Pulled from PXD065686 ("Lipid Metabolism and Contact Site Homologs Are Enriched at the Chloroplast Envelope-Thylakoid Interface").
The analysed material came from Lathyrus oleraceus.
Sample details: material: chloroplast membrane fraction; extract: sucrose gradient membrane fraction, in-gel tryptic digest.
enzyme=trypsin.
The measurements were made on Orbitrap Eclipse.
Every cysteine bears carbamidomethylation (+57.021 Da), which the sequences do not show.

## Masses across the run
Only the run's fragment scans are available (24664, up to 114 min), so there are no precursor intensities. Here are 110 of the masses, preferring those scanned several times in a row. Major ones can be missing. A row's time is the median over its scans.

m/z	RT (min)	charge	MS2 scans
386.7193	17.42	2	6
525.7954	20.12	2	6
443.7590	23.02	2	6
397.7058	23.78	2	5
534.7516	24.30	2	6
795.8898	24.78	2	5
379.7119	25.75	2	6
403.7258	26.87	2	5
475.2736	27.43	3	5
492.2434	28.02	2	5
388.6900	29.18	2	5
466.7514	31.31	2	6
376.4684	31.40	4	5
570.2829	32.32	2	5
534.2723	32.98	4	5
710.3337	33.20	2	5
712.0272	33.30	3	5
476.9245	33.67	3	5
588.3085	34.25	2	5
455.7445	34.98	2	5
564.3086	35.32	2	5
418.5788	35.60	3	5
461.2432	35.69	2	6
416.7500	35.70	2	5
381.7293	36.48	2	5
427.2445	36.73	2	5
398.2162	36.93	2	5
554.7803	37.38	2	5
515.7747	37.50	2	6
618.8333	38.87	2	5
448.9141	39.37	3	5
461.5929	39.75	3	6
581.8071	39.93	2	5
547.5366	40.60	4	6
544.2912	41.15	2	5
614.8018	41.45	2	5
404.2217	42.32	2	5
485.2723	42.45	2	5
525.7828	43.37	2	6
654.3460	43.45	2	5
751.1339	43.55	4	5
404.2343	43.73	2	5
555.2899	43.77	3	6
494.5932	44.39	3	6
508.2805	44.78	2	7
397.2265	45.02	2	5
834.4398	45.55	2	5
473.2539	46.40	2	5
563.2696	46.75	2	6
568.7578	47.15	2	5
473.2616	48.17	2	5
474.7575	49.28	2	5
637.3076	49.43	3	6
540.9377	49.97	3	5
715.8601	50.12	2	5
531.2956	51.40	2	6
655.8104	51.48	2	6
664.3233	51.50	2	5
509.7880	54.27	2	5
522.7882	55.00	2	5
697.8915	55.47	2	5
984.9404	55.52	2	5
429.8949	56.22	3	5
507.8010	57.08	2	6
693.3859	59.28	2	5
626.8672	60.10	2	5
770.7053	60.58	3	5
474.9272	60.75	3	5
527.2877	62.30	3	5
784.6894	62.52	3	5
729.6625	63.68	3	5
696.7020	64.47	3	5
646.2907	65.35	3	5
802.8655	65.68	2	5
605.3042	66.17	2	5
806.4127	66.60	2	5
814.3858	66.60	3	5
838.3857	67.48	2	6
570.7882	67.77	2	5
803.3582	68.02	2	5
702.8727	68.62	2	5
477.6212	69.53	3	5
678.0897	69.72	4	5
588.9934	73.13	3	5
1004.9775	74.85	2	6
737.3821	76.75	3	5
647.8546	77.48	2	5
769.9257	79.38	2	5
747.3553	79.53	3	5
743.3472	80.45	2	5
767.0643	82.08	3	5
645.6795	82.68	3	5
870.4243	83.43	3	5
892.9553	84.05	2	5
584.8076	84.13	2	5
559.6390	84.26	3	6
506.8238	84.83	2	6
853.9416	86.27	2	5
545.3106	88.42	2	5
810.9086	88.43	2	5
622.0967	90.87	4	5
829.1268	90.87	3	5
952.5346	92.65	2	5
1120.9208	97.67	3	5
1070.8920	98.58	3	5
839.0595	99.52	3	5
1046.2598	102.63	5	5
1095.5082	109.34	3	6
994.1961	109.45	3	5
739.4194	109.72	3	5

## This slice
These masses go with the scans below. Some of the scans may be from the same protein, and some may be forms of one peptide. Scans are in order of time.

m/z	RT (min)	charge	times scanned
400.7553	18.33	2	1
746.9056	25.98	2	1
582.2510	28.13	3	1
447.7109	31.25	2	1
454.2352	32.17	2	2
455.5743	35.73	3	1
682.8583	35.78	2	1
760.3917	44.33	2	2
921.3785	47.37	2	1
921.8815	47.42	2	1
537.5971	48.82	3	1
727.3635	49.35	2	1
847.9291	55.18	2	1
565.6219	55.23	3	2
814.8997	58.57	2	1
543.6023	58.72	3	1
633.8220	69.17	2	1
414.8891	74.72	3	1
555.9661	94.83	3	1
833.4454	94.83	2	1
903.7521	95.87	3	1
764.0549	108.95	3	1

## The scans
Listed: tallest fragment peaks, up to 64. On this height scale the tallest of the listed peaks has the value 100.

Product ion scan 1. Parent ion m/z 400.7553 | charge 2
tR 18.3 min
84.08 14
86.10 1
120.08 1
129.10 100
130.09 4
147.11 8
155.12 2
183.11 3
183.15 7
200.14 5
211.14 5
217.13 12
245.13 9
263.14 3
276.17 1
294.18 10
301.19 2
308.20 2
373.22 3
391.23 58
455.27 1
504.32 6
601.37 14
ID: AKPLPFK
Chance of being right: 0.99
Annotated peaks:
mz,ion
129.10,y1-H2O
391.23,y3
84.08,imm. K-NH3
601.37,y5
217.13,internal-PF-CO
294.18,y2
245.13,internal-PF
147.11,y1
183.15,internal-PL-CO
504.32,y4
211.14,internal-PL
200.14,b2
130.09,y1-NH3
373.22,y3-H2O
183.11,b2-NH3
301.19,y5++
308.20,internal-PLP
276.17,y2-H2O
120.08,imm. F
86.10,imm. L/I
455.27,internal-PLPF

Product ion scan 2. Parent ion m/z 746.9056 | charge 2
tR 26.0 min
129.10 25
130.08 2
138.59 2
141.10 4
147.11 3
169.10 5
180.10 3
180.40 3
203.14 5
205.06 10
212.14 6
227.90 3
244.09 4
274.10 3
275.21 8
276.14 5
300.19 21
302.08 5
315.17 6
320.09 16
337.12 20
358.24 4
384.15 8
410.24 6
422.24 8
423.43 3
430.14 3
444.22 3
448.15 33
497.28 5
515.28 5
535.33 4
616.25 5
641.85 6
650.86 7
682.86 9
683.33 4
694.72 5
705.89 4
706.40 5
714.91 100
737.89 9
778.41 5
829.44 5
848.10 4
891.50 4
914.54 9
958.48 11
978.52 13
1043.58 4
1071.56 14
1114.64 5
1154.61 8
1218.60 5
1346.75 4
ID: KGESLSINEIM[+15.9949]KK
Chance of being right: 0.99
Annotated peaks:
mz,ion
714.91,p-CH4SO++
129.10,y1-H2O
1071.56,b10
978.52,y8
958.48,b9
682.86,y12++
737.89,p-H2O++
422.24,y3
275.21,y2
1154.61,b11-CH4SO
650.86,y12-CH4SO++
315.17,b3
515.28,b5
778.41,y6
169.10,b2-NH3
1218.60,b11
1114.64,y10-CH4SO
497.28,b5-H2O
829.44,b8
1043.58,a10
891.50,y7
535.33,y4
358.24,y3-CH4SO
274.10,internal-GES
147.11,y1
130.08,y1-NH3

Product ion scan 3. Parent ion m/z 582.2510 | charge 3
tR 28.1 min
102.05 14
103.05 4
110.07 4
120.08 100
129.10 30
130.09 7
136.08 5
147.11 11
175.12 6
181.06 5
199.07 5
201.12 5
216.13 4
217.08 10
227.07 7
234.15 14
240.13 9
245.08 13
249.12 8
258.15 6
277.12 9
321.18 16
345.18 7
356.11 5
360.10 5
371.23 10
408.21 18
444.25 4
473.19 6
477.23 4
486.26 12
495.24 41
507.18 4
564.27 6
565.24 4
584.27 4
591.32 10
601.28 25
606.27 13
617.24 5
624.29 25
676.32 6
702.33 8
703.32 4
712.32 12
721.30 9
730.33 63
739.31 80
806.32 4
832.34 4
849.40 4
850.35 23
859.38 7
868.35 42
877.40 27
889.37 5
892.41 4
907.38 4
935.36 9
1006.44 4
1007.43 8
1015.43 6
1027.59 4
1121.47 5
ID: KEIDDEFEDESSSSK
Chance of being right: 0.99
Annotated peaks:
mz,ion
120.08,imm. F
739.31,y7
730.33,b6
868.35,y8
495.24,y5
129.10,y1-H2O
877.40,b7
601.28,b5
624.29,y6
850.35,y8-H2O
408.21,y4
321.18,y3
102.05,imm. E
234.15,y2
606.27,y6-H2O
245.08,internal-DE
486.26,b4
712.32,b6-H2O
147.11,y1
371.23,b3
217.08,internal-ES
277.12,internal-EF
240.13,b2-H2O
721.30,y7-H2O
249.12,internal-EF-CO
702.33,a6
227.07,internal-DE-H2O
130.09,y1-NH3
859.38,b7-H2O
473.19,internal-EIDD
258.15,b2
1015.43,y9
360.10,internal-DDE
199.07,internal-ES-H2O
1121.47,b9
617.24,b10-NH3++
216.13,y2-H2O
507.18,internal-DDEF
1006.44,b8
849.40,a7
477.23,y5-H2O

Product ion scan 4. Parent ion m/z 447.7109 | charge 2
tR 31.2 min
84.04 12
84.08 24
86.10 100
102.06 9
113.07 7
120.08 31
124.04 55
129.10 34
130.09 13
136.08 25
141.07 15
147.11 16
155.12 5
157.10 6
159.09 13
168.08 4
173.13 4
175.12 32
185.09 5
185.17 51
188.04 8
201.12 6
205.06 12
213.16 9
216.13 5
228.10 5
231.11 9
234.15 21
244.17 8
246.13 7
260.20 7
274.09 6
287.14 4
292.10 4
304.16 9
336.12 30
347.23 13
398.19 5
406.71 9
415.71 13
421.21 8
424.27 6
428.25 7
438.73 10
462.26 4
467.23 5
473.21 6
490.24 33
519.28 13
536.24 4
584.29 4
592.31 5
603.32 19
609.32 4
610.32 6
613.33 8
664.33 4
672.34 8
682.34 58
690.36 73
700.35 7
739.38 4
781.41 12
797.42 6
ID: GM[+15.9949]SLWER
Chance of being right: 0.99
Annotated peaks:
mz,ion
86.10,imm. L/I
690.36,y5
490.24,y3
175.12,y1
603.32,y4
141.07,b2-CH4SO
159.09,imm. W
415.71,p-CH4SO++
205.06,b2
84.04,imm. E-H2O
304.16,y2
102.06,imm. E
672.34,y5-H2O
473.21,y3-NH3
274.09,b3-H2O
228.10,b3-CH4SO
292.10,b3
287.14,y2-NH3
Apparently also in the isolation window: IVYGDLSK, charge 2, m/z 447.75; its peaks: y1 147.11, b2 213.16, y2 234.15, y3 347.23, y4 462.26, y5 519.28, y6 682.34, y7 781.41

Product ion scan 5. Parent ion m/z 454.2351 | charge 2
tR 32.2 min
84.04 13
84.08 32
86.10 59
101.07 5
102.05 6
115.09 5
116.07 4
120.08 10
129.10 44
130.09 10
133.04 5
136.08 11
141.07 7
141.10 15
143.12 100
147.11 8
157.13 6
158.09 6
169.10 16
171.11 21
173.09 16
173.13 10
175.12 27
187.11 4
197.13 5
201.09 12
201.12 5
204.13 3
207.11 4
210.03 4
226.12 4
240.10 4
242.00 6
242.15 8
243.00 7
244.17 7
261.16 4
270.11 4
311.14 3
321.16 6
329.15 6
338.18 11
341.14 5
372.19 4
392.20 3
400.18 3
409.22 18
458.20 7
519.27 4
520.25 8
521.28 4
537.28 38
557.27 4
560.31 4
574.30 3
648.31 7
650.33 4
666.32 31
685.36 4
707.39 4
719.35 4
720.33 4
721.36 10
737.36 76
ID: none found

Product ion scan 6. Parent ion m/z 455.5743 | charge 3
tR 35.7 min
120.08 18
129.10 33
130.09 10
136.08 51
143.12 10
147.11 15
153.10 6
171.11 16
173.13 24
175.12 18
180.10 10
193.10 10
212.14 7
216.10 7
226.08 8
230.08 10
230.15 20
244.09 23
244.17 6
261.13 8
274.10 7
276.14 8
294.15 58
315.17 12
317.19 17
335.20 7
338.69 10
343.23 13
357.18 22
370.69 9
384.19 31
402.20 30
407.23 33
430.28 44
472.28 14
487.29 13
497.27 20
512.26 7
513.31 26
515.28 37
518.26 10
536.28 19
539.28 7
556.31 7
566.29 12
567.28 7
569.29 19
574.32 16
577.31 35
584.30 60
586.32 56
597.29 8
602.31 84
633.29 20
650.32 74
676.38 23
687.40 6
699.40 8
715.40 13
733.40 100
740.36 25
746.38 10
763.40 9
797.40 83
Against scan 2, the neutral mass is about 128.10 Da lighter. The peaks in common include scan 2's b3, b5 and y1. Shifted by that mass: that scan's y3 to 294.15 (y2 here), y4 to 407.23 (y3 here), y6 to 650.32 (y5 here), y7 to 763.40 (y6 here).
ID: KGESLSINEIM[+15.9949]K
Chance of being right: 0.99
Annotated peaks:
mz,ion
602.31,b6
650.32,y5
584.30,b6-H2O
294.15,y2
586.32,y5-CH4SO
515.28,b5
407.23,y3
129.10,y1-H2O
384.19,b4-H2O
402.20,b4
357.18,internal-INE
230.15,y2-CH4SO
633.29,y5-NH3
497.27,b5-H2O
536.28,y4
574.32,a6
147.11,y1
472.28,y4-CH4SO
715.40,b7
343.23,y3-CH4SO
487.29,a5
315.17,b3
518.26,y4-H2O
130.09,y1-NH3
746.38,y6-NH3
763.40,y6
276.14,y2-H2O
699.40,y6-CH4SO
274.10,internal-GES
687.40,a7
Apparently also in the isolation window: IGYM[+15.9949]LAAR, charge 2, m/z 455.74; its peaks: b2 171.11, y1 175.12, y3 317.19, y4 430.28, y5 577.31, y7 797.40

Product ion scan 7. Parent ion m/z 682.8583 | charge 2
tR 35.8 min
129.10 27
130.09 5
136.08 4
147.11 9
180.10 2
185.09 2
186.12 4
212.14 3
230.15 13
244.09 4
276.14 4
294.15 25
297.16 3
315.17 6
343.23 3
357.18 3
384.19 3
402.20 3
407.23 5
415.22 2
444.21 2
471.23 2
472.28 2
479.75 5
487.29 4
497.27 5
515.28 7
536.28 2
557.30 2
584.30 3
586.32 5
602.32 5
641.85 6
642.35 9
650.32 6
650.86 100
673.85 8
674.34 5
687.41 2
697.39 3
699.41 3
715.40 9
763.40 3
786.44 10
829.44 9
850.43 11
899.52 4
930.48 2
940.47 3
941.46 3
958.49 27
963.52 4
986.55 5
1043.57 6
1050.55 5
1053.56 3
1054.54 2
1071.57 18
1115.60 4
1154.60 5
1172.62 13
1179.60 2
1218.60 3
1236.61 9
The same neutral mass as scan 6, in a different charge state and at about the same time. Shared peaks include scan 6's b6, b7, y1, y2, y3, y4, y5 and y6.
ID: KGESLSINEIM[+15.9949]K
Chance of being right: 0.99
Annotated peaks:
mz,ion
650.86,p-CH4SO++
958.49,b9
129.10,y1-H2O
294.15,y2
1071.57,b10
230.15,y2-CH4SO
1172.62,y11-CH4SO
850.43,y7
786.44,y7-CH4SO
147.11,y1
715.40,b7
1236.61,y11
829.44,b8
673.85,p-H2O++
515.28,b5
315.17,b3
650.32,y5
1043.57,a10
1050.55,y9
479.75,b9++
986.55,y9-CH4SO
130.09,y1-NH3
497.27,b5-H2O
407.23,y3
674.34,p-NH3++
586.32,y5-CH4SO
602.32,b6
1154.60,b11-CH4SO
276.14,y2-H2O
963.52,y8
1115.60,y10-CH4SO
186.12,b2
899.52,y8-CH4SO
487.29,a5
244.09,internal-NE
940.47,b9-H2O
297.16,b3-H2O
343.23,y3-CH4SO
763.40,y6
357.18,internal-INE
384.19,b4-H2O
941.46,b9-NH3
699.41,y6-CH4SO
1218.60,b11
1053.56,b10-H2O
697.39,b7-H2O
584.30,b6-H2O
402.20,b4
536.28,y4
444.21,internal-SINE
930.48,a9
687.41,a7
1179.60,y10
415.22,b8++
1054.54,b10-NH3
471.23,b9-NH3++
472.28,y4-CH4SO

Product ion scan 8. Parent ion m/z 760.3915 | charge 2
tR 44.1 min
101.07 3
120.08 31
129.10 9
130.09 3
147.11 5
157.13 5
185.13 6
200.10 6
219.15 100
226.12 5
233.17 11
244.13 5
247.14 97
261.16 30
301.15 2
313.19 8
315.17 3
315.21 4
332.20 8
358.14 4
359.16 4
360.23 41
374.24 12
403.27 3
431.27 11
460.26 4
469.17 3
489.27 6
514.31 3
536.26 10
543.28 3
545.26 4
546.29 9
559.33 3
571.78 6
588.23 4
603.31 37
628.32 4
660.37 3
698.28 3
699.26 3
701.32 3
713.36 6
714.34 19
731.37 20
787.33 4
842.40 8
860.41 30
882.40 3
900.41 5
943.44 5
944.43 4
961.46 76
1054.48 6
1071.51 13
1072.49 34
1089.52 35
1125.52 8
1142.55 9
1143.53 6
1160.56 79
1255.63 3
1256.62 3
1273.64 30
ID: VFLAQTEQGGDINK
Chance of being right: 0.99
Annotated peaks:
mz,ion
219.15,a2
247.14,b2
1160.56,y11
961.46,y9
360.23,b3
603.31,y6
1089.52,y10
1072.49,y10-NH3
120.08,imm. F
1273.64,y12
261.16,y2
860.41,y8
731.37,y7
714.34,y7-NH3
1071.51,y10-H2O
374.24,y3
431.27,b4
536.26,y10-H2O++
546.29,y5
129.10,y1-H2O
1142.55,y11-H2O
842.40,y8-H2O
313.19,internal-LAQ
332.20,internal-FLA
489.27,y4
1143.53,y11-NH3
200.10,internal-AQ
713.36,y7-H2O
185.13,internal-LA
571.78,y11-H2O++
943.44,y9-H2O
157.13,internal-LA-CO
147.11,y1
244.13,y2-NH3
944.43,y9-NH3
359.16,internal-QTE
358.14,internal-QGGD
460.26,internal-FLAQ
545.26,y10++
628.32,y12-H2O++
1256.62,y12-NH3
403.27,a4
1255.63,y12-H2O
559.33,b5
130.09,y1-NH3
101.07,imm. Q
660.37,b6
301.15,internal-AQT

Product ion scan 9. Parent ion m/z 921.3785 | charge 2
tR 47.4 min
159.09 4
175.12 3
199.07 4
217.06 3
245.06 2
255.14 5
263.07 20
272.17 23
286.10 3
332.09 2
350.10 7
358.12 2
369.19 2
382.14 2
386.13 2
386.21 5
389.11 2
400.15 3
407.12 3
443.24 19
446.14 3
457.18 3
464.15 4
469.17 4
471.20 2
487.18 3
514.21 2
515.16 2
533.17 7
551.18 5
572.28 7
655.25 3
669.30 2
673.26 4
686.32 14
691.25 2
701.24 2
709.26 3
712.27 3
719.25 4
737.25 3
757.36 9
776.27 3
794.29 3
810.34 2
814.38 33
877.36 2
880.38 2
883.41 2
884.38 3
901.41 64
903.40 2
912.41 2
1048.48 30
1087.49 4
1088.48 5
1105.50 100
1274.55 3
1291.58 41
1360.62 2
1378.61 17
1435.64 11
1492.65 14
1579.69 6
ID: M[+15.9949]DSGGSWGFSGANEGNPR
Chance of being right: 0.99
Annotated peaks:
mz,ion
1105.50,y11
901.41,y9
1291.58,y12
814.38,y8
1048.48,y10
272.17,y2
263.07,b2
443.24,y4
1378.61,y13
686.32,y6
1492.65,y15
1435.64,y14
757.36,y7
572.28,y5
533.17,b6-H2O
350.10,b3
1579.69,y16
551.18,b6
255.14,y2-NH3
1088.48,y11-NH3
386.21,y3
719.25,b7-H2O
673.26,b7-CH4SO
199.07,b2-CH4SO
464.15,b5
159.09,imm. W
1087.49,y11-H2O
776.27,b8-H2O
400.15,b5-CH4SO
407.12,b4
175.12,y1
709.26,a7
884.38,y9-NH3
487.18,b6-CH4SO
286.10,b3-CH4SO
737.25,b7
1274.55,y12-NH3
446.14,b5-H2O
369.19,y3-NH3
332.09,b3-H2O
669.30,y6-NH3
883.41,y9-H2O
245.06,b2-H2O
389.11,b4-H2O

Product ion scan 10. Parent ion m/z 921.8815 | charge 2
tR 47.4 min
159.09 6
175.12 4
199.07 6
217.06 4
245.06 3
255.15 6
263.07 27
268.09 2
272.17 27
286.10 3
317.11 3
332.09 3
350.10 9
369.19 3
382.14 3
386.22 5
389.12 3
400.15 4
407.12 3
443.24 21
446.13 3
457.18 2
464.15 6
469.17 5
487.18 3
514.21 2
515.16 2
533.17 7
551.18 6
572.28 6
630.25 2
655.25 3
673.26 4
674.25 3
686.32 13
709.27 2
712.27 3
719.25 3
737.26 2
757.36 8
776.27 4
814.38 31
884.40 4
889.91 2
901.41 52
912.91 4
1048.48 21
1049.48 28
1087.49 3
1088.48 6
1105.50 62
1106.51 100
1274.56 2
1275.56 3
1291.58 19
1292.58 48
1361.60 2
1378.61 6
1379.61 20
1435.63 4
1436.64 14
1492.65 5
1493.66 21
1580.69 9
ID: M[+15.9949]DSGGSWGFSGANEGNPR isolated at M+1
Chance of being right: 0.99
Annotated peaks:
mz,ion
1106.51,y11 13C
1105.50,y11
901.41,y9
1292.58,y12 13C
814.38,y8
1049.48,y10 13C
263.07,b2
272.17,y2
1048.48,y10
1493.66,y15 13C
443.24,y4
1379.61,y13 13C
1291.58,y12
1436.64,y14 13C
686.32,y6
350.10,b3
757.36,y7
533.17,b6-H2O
572.28,y5
551.18,b6
1088.48,y11-NH3
199.07,b2-CH4SO
1378.61,y13
255.15,y2-NH3
464.15,b5
159.09,imm. W
1492.65,y15
386.22,y3
175.12,y1
673.26,b7-CH4SO
776.27,b8-H2O
1435.63,y14
400.15,b5-CH4SO
332.09,b3-H2O
407.12,b4
1275.56,y12-NH3 13C
719.25,b7-H2O
245.06,b2-H2O
286.10,b3-CH4SO
317.11,internal-DSGG
389.12,b4-H2O
369.19,y3-NH3
487.18,b6-CH4SO
1087.49,y11-H2O
446.13,b5-H2O
737.26,b7
1274.56,y12-NH3

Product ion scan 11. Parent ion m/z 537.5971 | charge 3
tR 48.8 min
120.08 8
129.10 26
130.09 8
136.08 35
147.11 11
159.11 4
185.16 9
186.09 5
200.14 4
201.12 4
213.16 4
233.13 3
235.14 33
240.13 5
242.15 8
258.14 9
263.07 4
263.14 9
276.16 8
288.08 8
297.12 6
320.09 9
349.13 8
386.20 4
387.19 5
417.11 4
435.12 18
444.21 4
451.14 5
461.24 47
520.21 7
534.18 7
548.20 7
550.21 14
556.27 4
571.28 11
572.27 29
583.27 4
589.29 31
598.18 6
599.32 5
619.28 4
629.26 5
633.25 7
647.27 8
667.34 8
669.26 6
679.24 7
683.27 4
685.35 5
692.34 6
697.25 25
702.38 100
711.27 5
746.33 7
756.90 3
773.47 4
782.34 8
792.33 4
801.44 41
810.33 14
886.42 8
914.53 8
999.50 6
ID: VYDGDM[+15.9949]IVLQGQEK
Chance of being right: 0.99
Annotated peaks:
mz,ion
702.38,y6
461.24,y4
801.44,y7
136.08,imm. Y
235.14,a2
589.29,y5
572.27,y5-NH3
129.10,y1-H2O
697.25,b6
435.12,internal-DGDM[+15.9949]
810.33,b7
550.21,b5
147.11,y1
571.28,y5-H2O
320.09,internal-GDM[+15.9949]
185.16,internal-IV-CO
258.14,y2-H2O
263.14,b2
782.34,a7
242.15,internal-LQ
914.53,y8
288.08,internal-DGD
130.09,y1-NH3
276.16,y2
633.25,b6-CH4SO
746.33,b7-CH4SO
679.24,b6-H2O
669.26,a6
186.09,internal-QG
387.19,y3-NH3
685.35,y6-NH3
451.14,internal-YDGD
792.33,b7-H2O
213.16,internal-IV
263.07,internal-DM[+15.9949]
444.21,y4-NH3
386.20,y3-H2O

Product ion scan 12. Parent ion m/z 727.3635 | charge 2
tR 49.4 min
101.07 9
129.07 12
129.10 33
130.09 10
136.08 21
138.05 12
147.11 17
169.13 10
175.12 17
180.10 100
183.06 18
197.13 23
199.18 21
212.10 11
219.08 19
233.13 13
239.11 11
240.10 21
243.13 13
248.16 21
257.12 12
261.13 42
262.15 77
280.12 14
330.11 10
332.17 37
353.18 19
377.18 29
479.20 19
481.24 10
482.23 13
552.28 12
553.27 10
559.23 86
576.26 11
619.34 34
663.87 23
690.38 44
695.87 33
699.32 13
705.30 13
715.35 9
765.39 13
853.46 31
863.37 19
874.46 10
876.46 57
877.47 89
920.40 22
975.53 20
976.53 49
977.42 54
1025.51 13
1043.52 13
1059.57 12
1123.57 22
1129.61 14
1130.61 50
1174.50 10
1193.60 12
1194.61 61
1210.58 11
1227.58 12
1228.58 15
ID: LM[+15.9949]AM[+15.9949]VWAGSQVTK
Chance of being right: 0.99
Annotated peaks:
mz,ion
876.46,y8
690.38,y7
261.13,b2
332.17,b3
619.34,y6
129.10,y1-H2O
197.13,b2-CH4SO
248.16,y2
975.53,y9
479.20,b4
147.11,y1
1129.61,y11-CH4SO
233.13,a2
1193.60,y11
130.09,y1-NH3
101.07,imm. Q

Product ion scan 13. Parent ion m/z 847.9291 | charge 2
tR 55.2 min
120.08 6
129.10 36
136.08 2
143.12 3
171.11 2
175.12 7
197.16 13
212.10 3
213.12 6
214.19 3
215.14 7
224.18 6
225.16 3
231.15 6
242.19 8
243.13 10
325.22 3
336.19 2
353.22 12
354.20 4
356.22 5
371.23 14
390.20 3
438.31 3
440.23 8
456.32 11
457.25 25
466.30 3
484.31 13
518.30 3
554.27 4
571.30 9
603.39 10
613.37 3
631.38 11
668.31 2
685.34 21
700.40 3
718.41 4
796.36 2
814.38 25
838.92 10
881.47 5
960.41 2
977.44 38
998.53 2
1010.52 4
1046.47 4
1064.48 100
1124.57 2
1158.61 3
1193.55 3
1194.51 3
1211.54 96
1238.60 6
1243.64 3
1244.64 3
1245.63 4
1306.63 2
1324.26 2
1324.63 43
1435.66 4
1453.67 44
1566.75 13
ID: KLELFSYENNPNAR
Chance of being right: 0.99
Annotated peaks:
mz,ion
1064.48,y9
1211.54,y10
1453.67,y12
1324.63,y11
977.44,y8
457.25,y4
814.38,y7
685.34,y6
371.23,b3
1566.75,y13
484.31,b4
353.22,b3-H2O
456.32,a4
631.38,b5
838.92,p-H2O++
603.39,a5
243.13,internal-LE
571.30,y5
242.19,b2
440.23,y4-NH3
175.12,y1
215.14,internal-LE-CO
224.18,b2-H2O
120.08,imm. F
1238.60,b10
881.47,b7
356.22,internal-LEL
1046.47,y9-H2O
1435.66,y12-H2O
718.41,b6
1010.52,b8
554.27,y5-NH3
354.20,b3-NH3
390.20,internal-ELF
1194.51,y10-NH3
466.30,b4-H2O
225.16,b2-NH3
214.19,a2
613.37,b5-H2O
212.10,internal-NP
700.40,b6-H2O
668.31,y6-NH3
796.36,y7-H2O
960.41,y8-NH3
1124.57,b9
136.08,imm. Y

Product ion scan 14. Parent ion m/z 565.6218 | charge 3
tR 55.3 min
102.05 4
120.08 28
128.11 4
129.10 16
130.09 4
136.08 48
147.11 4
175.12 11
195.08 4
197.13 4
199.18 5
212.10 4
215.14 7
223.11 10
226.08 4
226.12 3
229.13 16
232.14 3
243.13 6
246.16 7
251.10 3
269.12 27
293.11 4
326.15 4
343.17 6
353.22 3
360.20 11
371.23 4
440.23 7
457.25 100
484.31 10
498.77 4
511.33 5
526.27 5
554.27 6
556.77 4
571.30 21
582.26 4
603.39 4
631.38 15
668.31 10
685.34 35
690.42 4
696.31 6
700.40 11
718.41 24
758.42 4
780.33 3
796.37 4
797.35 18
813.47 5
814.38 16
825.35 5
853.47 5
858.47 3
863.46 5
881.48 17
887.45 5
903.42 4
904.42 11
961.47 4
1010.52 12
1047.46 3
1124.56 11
The same neutral mass as scan 13, at another charge and at about the same time. Shared peaks include scan 13's b7, b8, b9, y1, y4, y5, y6 and y7.
ID: KLELFSYENNPNAR
Chance of being right: 0.99
Annotated peaks:
mz,ion
457.25,y4
136.08,imm. Y
685.34,y6
120.08,imm. F
718.41,b6
571.30,y5
797.35,y7-NH3
881.48,b7
229.13,y4++
814.38,y7
631.38,b5
1010.52,b8
700.40,b6-H2O
175.12,y1
360.20,y3
1124.56,b9
484.31,b4
223.11,internal-SY-CO
668.31,y6-NH3
440.23,y4-NH3
215.14,internal-LE-CO
246.16,y2
243.13,internal-LE
343.17,y6++
863.46,b7-H2O
293.11,internal-YE
102.05,imm. E
690.42,a6
212.10,internal-NP
371.23,b3
603.39,a5
796.37,y7-H2O
326.15,internal-NNP
1047.46,y9-NH3
251.10,internal-SY
353.22,b3-H2O

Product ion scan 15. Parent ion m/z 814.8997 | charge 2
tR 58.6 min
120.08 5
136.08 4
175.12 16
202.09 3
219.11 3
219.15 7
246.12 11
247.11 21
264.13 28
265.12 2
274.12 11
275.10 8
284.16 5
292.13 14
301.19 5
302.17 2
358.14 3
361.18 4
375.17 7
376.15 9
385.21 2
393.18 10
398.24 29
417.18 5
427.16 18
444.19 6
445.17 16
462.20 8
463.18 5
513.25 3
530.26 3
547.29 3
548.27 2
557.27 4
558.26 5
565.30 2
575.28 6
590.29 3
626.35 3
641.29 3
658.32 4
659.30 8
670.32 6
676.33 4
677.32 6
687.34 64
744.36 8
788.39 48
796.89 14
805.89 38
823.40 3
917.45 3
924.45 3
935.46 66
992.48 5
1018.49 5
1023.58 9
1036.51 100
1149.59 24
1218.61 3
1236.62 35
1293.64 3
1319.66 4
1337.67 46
ID: QYTSLTFTPTQADR
Chance of being right: 0.99
Annotated peaks:
mz,ion
1036.51,y9
935.46,y8
687.34,y6
788.39,y7
1337.67,y12
805.89,p-H2O++
1236.62,y11
264.13,a2
1149.59,y10
247.11,internal-YT-H2O
175.12,y1
292.13,b2
274.12,b2-H2O
393.18,b3
376.15,b3-NH3
275.10,b2-NH3
462.20,b4-H2O
375.17,b3-H2O
670.32,y6-NH3
677.32,b6-NH3
575.28,b5-H2O
284.16,internal-TSL-H2O
1018.49,y9-H2O
120.08,imm. F
463.18,b4-NH3
136.08,imm. Y
1319.66,y12-H2O
676.33,b6-H2O
361.18,y3
1218.61,y11-H2O
917.45,y8-H2O
924.45,b8-H2O
590.29,y5
823.40,b7-H2O
302.17,internal-TSL
265.12,internal-YT

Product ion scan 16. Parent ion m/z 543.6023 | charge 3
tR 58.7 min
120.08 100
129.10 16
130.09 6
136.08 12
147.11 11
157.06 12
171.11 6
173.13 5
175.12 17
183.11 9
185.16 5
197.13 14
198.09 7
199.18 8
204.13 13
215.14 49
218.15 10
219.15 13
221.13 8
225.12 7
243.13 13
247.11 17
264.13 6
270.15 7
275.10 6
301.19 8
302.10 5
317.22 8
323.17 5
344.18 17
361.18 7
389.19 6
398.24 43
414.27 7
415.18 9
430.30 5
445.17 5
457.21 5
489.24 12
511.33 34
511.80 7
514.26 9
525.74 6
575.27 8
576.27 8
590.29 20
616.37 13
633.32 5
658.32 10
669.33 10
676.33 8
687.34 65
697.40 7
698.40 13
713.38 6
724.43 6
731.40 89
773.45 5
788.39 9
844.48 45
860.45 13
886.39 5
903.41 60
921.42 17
The same neutral mass as scan 15, at another charge and at about the same time. Shared peaks include that scan's y1, y3, y5, y6 and y7.
ID: QYTSLTFTPTQADR
Chance of being right: 0.99
Annotated peaks:
mz,ion
120.08,imm. F
687.34,y6
590.29,y5
175.12,y1
344.18,y6++
489.24,y4
136.08,imm. Y
788.39,y7
576.27,b5-NH3
676.33,b6-H2O
361.18,y3
264.13,a2
275.10,b2-NH3

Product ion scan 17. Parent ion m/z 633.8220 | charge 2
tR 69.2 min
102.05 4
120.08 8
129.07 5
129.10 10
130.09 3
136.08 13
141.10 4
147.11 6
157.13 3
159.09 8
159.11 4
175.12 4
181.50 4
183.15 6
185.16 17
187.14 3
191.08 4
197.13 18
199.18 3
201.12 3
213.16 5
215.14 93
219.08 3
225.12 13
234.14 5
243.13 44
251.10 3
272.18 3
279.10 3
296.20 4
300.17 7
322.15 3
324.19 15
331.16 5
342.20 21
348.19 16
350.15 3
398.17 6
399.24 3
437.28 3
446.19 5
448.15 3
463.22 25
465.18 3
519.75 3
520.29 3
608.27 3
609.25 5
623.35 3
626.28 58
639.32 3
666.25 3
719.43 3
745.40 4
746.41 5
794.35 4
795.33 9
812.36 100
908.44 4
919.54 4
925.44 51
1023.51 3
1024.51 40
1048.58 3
ID: EIVIWYDNSK
Chance of being right: 0.99
Annotated peaks:
mz,ion
812.36,y6
215.14,a2
626.28,y5
925.44,y7
243.13,b2
1024.51,y8
463.22,y4
342.20,b3
185.16,internal-IV-CO
348.19,y3
324.19,b3-H2O
136.08,imm. Y
225.12,b2-H2O
129.10,y1-H2O
795.33,y6-NH3
159.09,imm. W
300.17,internal-IW
147.11,y1
398.17,y6-NH3++
213.16,internal-IV
234.14,y2
609.25,y5-NH3
331.16,y3-NH3
446.19,y4-NH3
794.35,y6-H2O
102.05,a1
279.10,internal-YD
465.18,internal-WYD
608.27,y5-H2O
272.18,internal-IW-CO
130.09,y1-NH3
322.15,internal-WY-CO
623.35,b5-H2O
251.10,internal-YD-CO
399.24,internal-VIW
437.28,b4-H2O
350.15,internal-WY

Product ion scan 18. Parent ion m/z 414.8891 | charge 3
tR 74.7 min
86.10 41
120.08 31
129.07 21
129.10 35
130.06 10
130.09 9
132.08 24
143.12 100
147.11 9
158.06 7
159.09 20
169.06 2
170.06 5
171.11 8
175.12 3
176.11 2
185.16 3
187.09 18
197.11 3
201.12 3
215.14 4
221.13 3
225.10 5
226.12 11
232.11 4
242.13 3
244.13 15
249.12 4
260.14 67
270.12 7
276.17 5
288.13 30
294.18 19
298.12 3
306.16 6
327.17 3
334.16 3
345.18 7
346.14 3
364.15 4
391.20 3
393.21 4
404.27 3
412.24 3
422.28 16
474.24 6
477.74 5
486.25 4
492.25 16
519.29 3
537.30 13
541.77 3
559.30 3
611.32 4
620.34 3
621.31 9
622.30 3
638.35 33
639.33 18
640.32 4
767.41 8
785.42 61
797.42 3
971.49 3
ID: GLTWFTDKFK
Chance of being right: 0.99
Annotated peaks:
mz,ion
143.12,a2
260.14,internal-TW-CO
785.42,y6
86.10,imm. L/I
129.10,y1-H2O
638.35,y5
120.08,imm. F
288.13,internal-TW
159.09,imm. W
294.18,y2
492.25,internal-FTDK
422.28,y3
244.13,internal-DK
537.30,y4
147.11,y1
130.09,y1-NH3
171.11,b2
767.41,y6-H2O
270.12,internal-TW-H2O
345.18,internal-TDK
306.16,internal-WF-CO
477.74,y7-NH3++
276.17,y2-H2O
486.25,y7++
364.15,internal-FTD
215.14,internal-LT
393.21,y6++
249.12,internal-FT
404.27,y3-H2O
221.13,internal-FT-CO
971.49,y7
391.20,internal-DKF
519.29,y4-H2O
346.14,internal-FTD-H2O
620.34,y5-H2O
327.17,internal-TDK-H2O
334.16,internal-WF

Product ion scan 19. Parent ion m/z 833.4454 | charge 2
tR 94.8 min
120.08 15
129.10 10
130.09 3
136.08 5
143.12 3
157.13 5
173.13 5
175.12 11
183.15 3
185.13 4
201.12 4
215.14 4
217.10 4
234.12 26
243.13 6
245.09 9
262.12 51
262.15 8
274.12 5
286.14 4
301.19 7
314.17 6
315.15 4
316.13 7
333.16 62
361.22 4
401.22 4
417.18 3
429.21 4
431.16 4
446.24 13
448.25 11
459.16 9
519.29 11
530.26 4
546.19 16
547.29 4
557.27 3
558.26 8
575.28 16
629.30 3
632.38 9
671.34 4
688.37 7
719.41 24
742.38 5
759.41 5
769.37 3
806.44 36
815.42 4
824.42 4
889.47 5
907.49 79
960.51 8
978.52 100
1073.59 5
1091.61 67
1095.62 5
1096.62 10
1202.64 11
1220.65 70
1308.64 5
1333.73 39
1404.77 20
ID: NFALELATSSLASVSR
Chance of being right: 0.99
Annotated peaks:
mz,ion
978.52,y10
907.49,y9
1220.65,y12
1091.61,y11
333.16,b3
262.12,b2
1333.73,y13
806.44,y8
234.12,a2
719.41,y7
1404.77,y14
575.28,b5
120.08,imm. F
446.24,b4
519.29,y5
448.25,y4
175.12,y1
1202.64,y12-H2O
245.09,b2-NH3
632.38,y6
262.15,y2
558.26,b5-NH3
960.51,y10-H2O
688.37,b6
316.13,b3-NH3
314.17,internal-ALE
243.13,internal-LE
173.13,internal-SL-CO
1073.59,y11-H2O
889.47,y9-H2O
759.41,b7
157.13,internal-AL-CO
742.38,b7-NH3
547.29,a5
429.21,b4-NH3
671.34,b6-NH3
215.14,internal-LE-CO
315.15,b3-H2O
201.12,internal-SL
185.13,internal-AL
361.22,y3
557.27,b5-H2O

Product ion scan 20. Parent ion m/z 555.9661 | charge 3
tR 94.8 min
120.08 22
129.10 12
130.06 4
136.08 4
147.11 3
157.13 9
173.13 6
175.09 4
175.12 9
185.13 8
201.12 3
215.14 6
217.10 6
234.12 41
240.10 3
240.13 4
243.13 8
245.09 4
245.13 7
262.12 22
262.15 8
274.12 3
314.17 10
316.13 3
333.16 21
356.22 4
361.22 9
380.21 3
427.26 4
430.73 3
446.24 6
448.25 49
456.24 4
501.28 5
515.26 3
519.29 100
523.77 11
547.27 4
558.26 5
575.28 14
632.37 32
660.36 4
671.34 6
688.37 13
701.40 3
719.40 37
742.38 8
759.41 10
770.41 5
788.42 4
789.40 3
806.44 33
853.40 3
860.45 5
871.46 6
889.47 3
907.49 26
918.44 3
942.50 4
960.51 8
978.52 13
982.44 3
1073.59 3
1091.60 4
Same neutral mass as scan 19, in a different charge state and at about the same time. The peaks in common include that scan's y4, y5, y6, y7, y8, y9, y10 and y11.
ID: NFALELATSSLASVSR
Chance of being right: 0.99
Annotated peaks:
mz,ion
519.29,y5
448.25,y4
234.12,a2
719.40,y7
806.44,y8
632.37,y6
907.49,y9
120.08,imm. F
262.12,b2
333.16,b3
575.28,b5
688.37,b6
978.52,y10
314.17,internal-ALE
759.41,b7
361.22,y3
157.13,internal-AL-CO
175.12,y1
243.13,internal-LE
960.51,y10-H2O
262.15,y2
742.38,b7-NH3
185.13,internal-AL
245.13,y2-NH3
173.13,internal-SL-CO
446.24,b4
215.14,internal-LE-CO
671.34,b6-NH3
501.28,y5-H2O
558.26,b5-NH3
860.45,b8
427.26,internal-ALEL
1091.60,y11
245.09,b2-NH3
356.22,internal-LEL
316.13,b3-NH3
201.12,internal-SL
701.40,y7-H2O
889.47,y9-H2O
1073.59,y11-H2O

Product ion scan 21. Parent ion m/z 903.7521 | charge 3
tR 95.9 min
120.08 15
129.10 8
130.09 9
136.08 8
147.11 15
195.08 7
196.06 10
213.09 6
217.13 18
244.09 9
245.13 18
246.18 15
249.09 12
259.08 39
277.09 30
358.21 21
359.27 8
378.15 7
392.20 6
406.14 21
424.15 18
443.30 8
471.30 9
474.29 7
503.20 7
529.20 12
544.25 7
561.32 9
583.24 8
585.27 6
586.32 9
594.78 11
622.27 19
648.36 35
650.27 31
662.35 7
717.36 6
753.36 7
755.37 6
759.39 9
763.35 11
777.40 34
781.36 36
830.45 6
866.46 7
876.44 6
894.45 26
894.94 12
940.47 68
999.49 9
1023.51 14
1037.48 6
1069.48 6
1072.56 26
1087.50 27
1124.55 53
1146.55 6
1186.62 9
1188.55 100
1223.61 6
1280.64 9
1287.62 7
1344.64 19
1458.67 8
ID: EM[+15.9949]FPFLIDQNNGVTM[+15.9949]YESSDIVK
Chance of being right: 0.99
Annotated peaks:
mz,ion
1188.55,y10
940.47,y8
1124.55,y10-CH4SO
259.08,b2-H2O
781.36,b6
648.36,y6
777.40,y7
650.27,b5-H2O
277.09,b2
1087.50,y9
894.45,b7
406.14,b3-H2O
358.21,internal-PFL
1344.64,y12
245.13,internal-FP
424.15,b3
217.13,internal-FP-CO
246.18,y2
120.08,imm. F
147.11,y1
249.09,a2
763.35,b6-H2O
594.78,y10++
586.32,internal-PFLID
471.30,internal-PFLI
1280.64,y12-CH4SO
244.09,internal-DQ
759.39,y7-H2O
130.09,y1-NH3
561.32,y5
359.27,y3
1458.67,y13
129.10,y1-H2O
136.08,imm. Y
1287.62,y11
474.29,y4
503.20,b4-H2O
753.36,a6
544.25,y9++
392.20,internal-FPF
717.36,b6-CH4SO
830.45,b7-CH4SO
1069.48,y9-H2O
213.09,b2-CH4SO
876.44,b7-H2O

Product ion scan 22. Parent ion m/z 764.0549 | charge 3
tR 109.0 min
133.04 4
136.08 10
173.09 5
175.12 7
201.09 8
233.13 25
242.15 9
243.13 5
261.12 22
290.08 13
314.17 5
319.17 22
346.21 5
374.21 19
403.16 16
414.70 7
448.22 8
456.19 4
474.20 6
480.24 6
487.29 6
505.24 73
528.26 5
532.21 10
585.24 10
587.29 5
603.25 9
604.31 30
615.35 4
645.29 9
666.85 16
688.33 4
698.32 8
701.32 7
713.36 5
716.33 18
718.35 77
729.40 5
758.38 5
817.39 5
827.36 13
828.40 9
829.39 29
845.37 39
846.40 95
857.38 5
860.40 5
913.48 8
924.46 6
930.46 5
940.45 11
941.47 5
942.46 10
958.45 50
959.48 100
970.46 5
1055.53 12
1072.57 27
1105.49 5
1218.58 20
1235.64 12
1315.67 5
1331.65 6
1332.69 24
ID: EALCELELPYILQNVGEGSR
Chance of being right: 0.99
Annotated peaks:
mz,ion
959.48,y9
846.40,y8
718.35,y7
505.24,y5
958.45,b8
845.37,b7
604.31,y6
1072.57,y10
233.13,internal-PY-CO
1332.69,y12
261.12,internal-PY
319.17,y3
1218.58,b10
374.21,internal-LPY
716.33,b6
403.16,internal-LCE
666.85,y12++
827.36,b7-H2O
290.08,internal-CE
1235.64,y11
940.45,b8-H2O
942.46,y9-NH3
585.24,b5-H2O
136.08,imm. Y
532.21,internal-CELE
828.40,y8-H2O
242.15,internal-LQ
603.25,b5
698.32,b6-H2O
201.09,b2
448.22,y4
701.32,y7-NH3
414.70,y8-H2O++
175.12,y1
474.20,b4
487.29,internal-LPYI
1331.65,b11
758.38,p-NH3+++
1315.67,y12-NH3
243.13,internal-EL
314.17,b3
930.46,a8
173.09,a2
587.29,y6-NH3
688.33,a6
133.04,imm. C(cam)
456.19,b4-H2O
615.35,internal-PYILQ

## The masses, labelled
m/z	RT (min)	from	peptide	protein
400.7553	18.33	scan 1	AKPLPFK	Rieske domain-containing protein (A0A9D4VT61)
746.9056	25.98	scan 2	KGESLSINEIM[+15.9949]KK	Gag-Pol polyprotein/retrotransposon (A0A9D4X0Q8)
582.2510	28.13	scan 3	KEIDDEFEDESSSSK	Rieske domain-containing protein (A0A9D4VT61)
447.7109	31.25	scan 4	GM[+15.9949]SLWER	GST N-terminal domain-containing protein (A0A9D5B978)
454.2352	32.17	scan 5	unassigned	-
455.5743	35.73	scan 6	KGESLSINEIM[+15.9949]K	Gag-Pol polyprotein/retrotransposon (A0A9D4X0Q8)
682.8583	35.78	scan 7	KGESLSINEIM[+15.9949]K	Gag-Pol polyprotein/retrotransposon (A0A9D4X0Q8)
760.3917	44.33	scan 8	VFLAQTEQGGDINK	Rieske domain-containing protein (A0A9D4VT61)
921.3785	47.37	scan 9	M[+15.9949]DSGGSWGFSGANEGNPR	Rieske domain-containing protein (A0A9D4VT61)
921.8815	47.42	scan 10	M[+15.9949]DSGGSWGFSGANEGNPR isolated at M+1	Rieske domain-containing protein (A0A9D4VT61)
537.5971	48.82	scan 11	VYDGDM[+15.9949]IVLQGQEK	Rieske domain-containing protein (A0A9D4VT61)
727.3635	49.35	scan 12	LM[+15.9949]AM[+15.9949]VWAGSQVTK	Gag-Pol polyprotein/retrotransposon (A0A9D4X0Q8)
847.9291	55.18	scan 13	KLELFSYENNPNAR	GST N-terminal domain-containing protein (A0A9D5B978)
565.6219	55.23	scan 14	KLELFSYENNPNAR	GST N-terminal domain-containing protein (A0A9D5B978)
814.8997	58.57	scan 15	QYTSLTFTPTQADR	Rieske domain-containing protein (A0A9D4VT61)
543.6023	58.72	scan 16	QYTSLTFTPTQADR	Rieske domain-containing protein (A0A9D4VT61)
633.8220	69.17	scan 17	EIVIWYDNSK	Rieske domain-containing protein (A0A9D4VT61)
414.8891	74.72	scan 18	GLTWFTDKFK	Gag-Pol polyprotein/retrotransposon (A0A9D4X0Q8)
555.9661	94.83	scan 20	NFALELATSSLASVSR	GST N-terminal domain-containing protein (A0A9D5B978)
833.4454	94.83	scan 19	NFALELATSSLASVSR	GST N-terminal domain-containing protein (A0A9D5B978)
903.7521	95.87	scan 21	EM[+15.9949]FPFLIDQNNGVTM[+15.9949]YESSDIVK	GST N-terminal domain-containing protein (A0A9D5B978)
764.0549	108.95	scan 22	EALCELELPYILQNVGEGSR	GST N-terminal domain-containing protein (A0A9D5B978)

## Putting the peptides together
- Scans 1, 3, 8, 9, 10, 11, 15, 16 and 17: 7 peptides of Rieske domain-containing protein (KIW84_074573, A0A9D4VT61). These scans cover residues 72-86, 116-125, 272-296 and 377-418 of its 538 residues.
- Scans 2, 6, 7, 12 and 18: 4 peptides of Gag-Pol polyprotein/retrotransposon (KIW84_056252, A0A9D4X0Q8). These scans cover residues 95-107, 157-169 and 186-195 of its 226 residues.
- Scans 4, 13, 14, 19, 20, 21 and 22: 5 peptides of GST N-terminal domain-containing protein (KIW84_010029, A0A9D5B978). These scans cover residues 75-90, 163-185, 220-226, 235-248 and 252-271 of its 316 residues.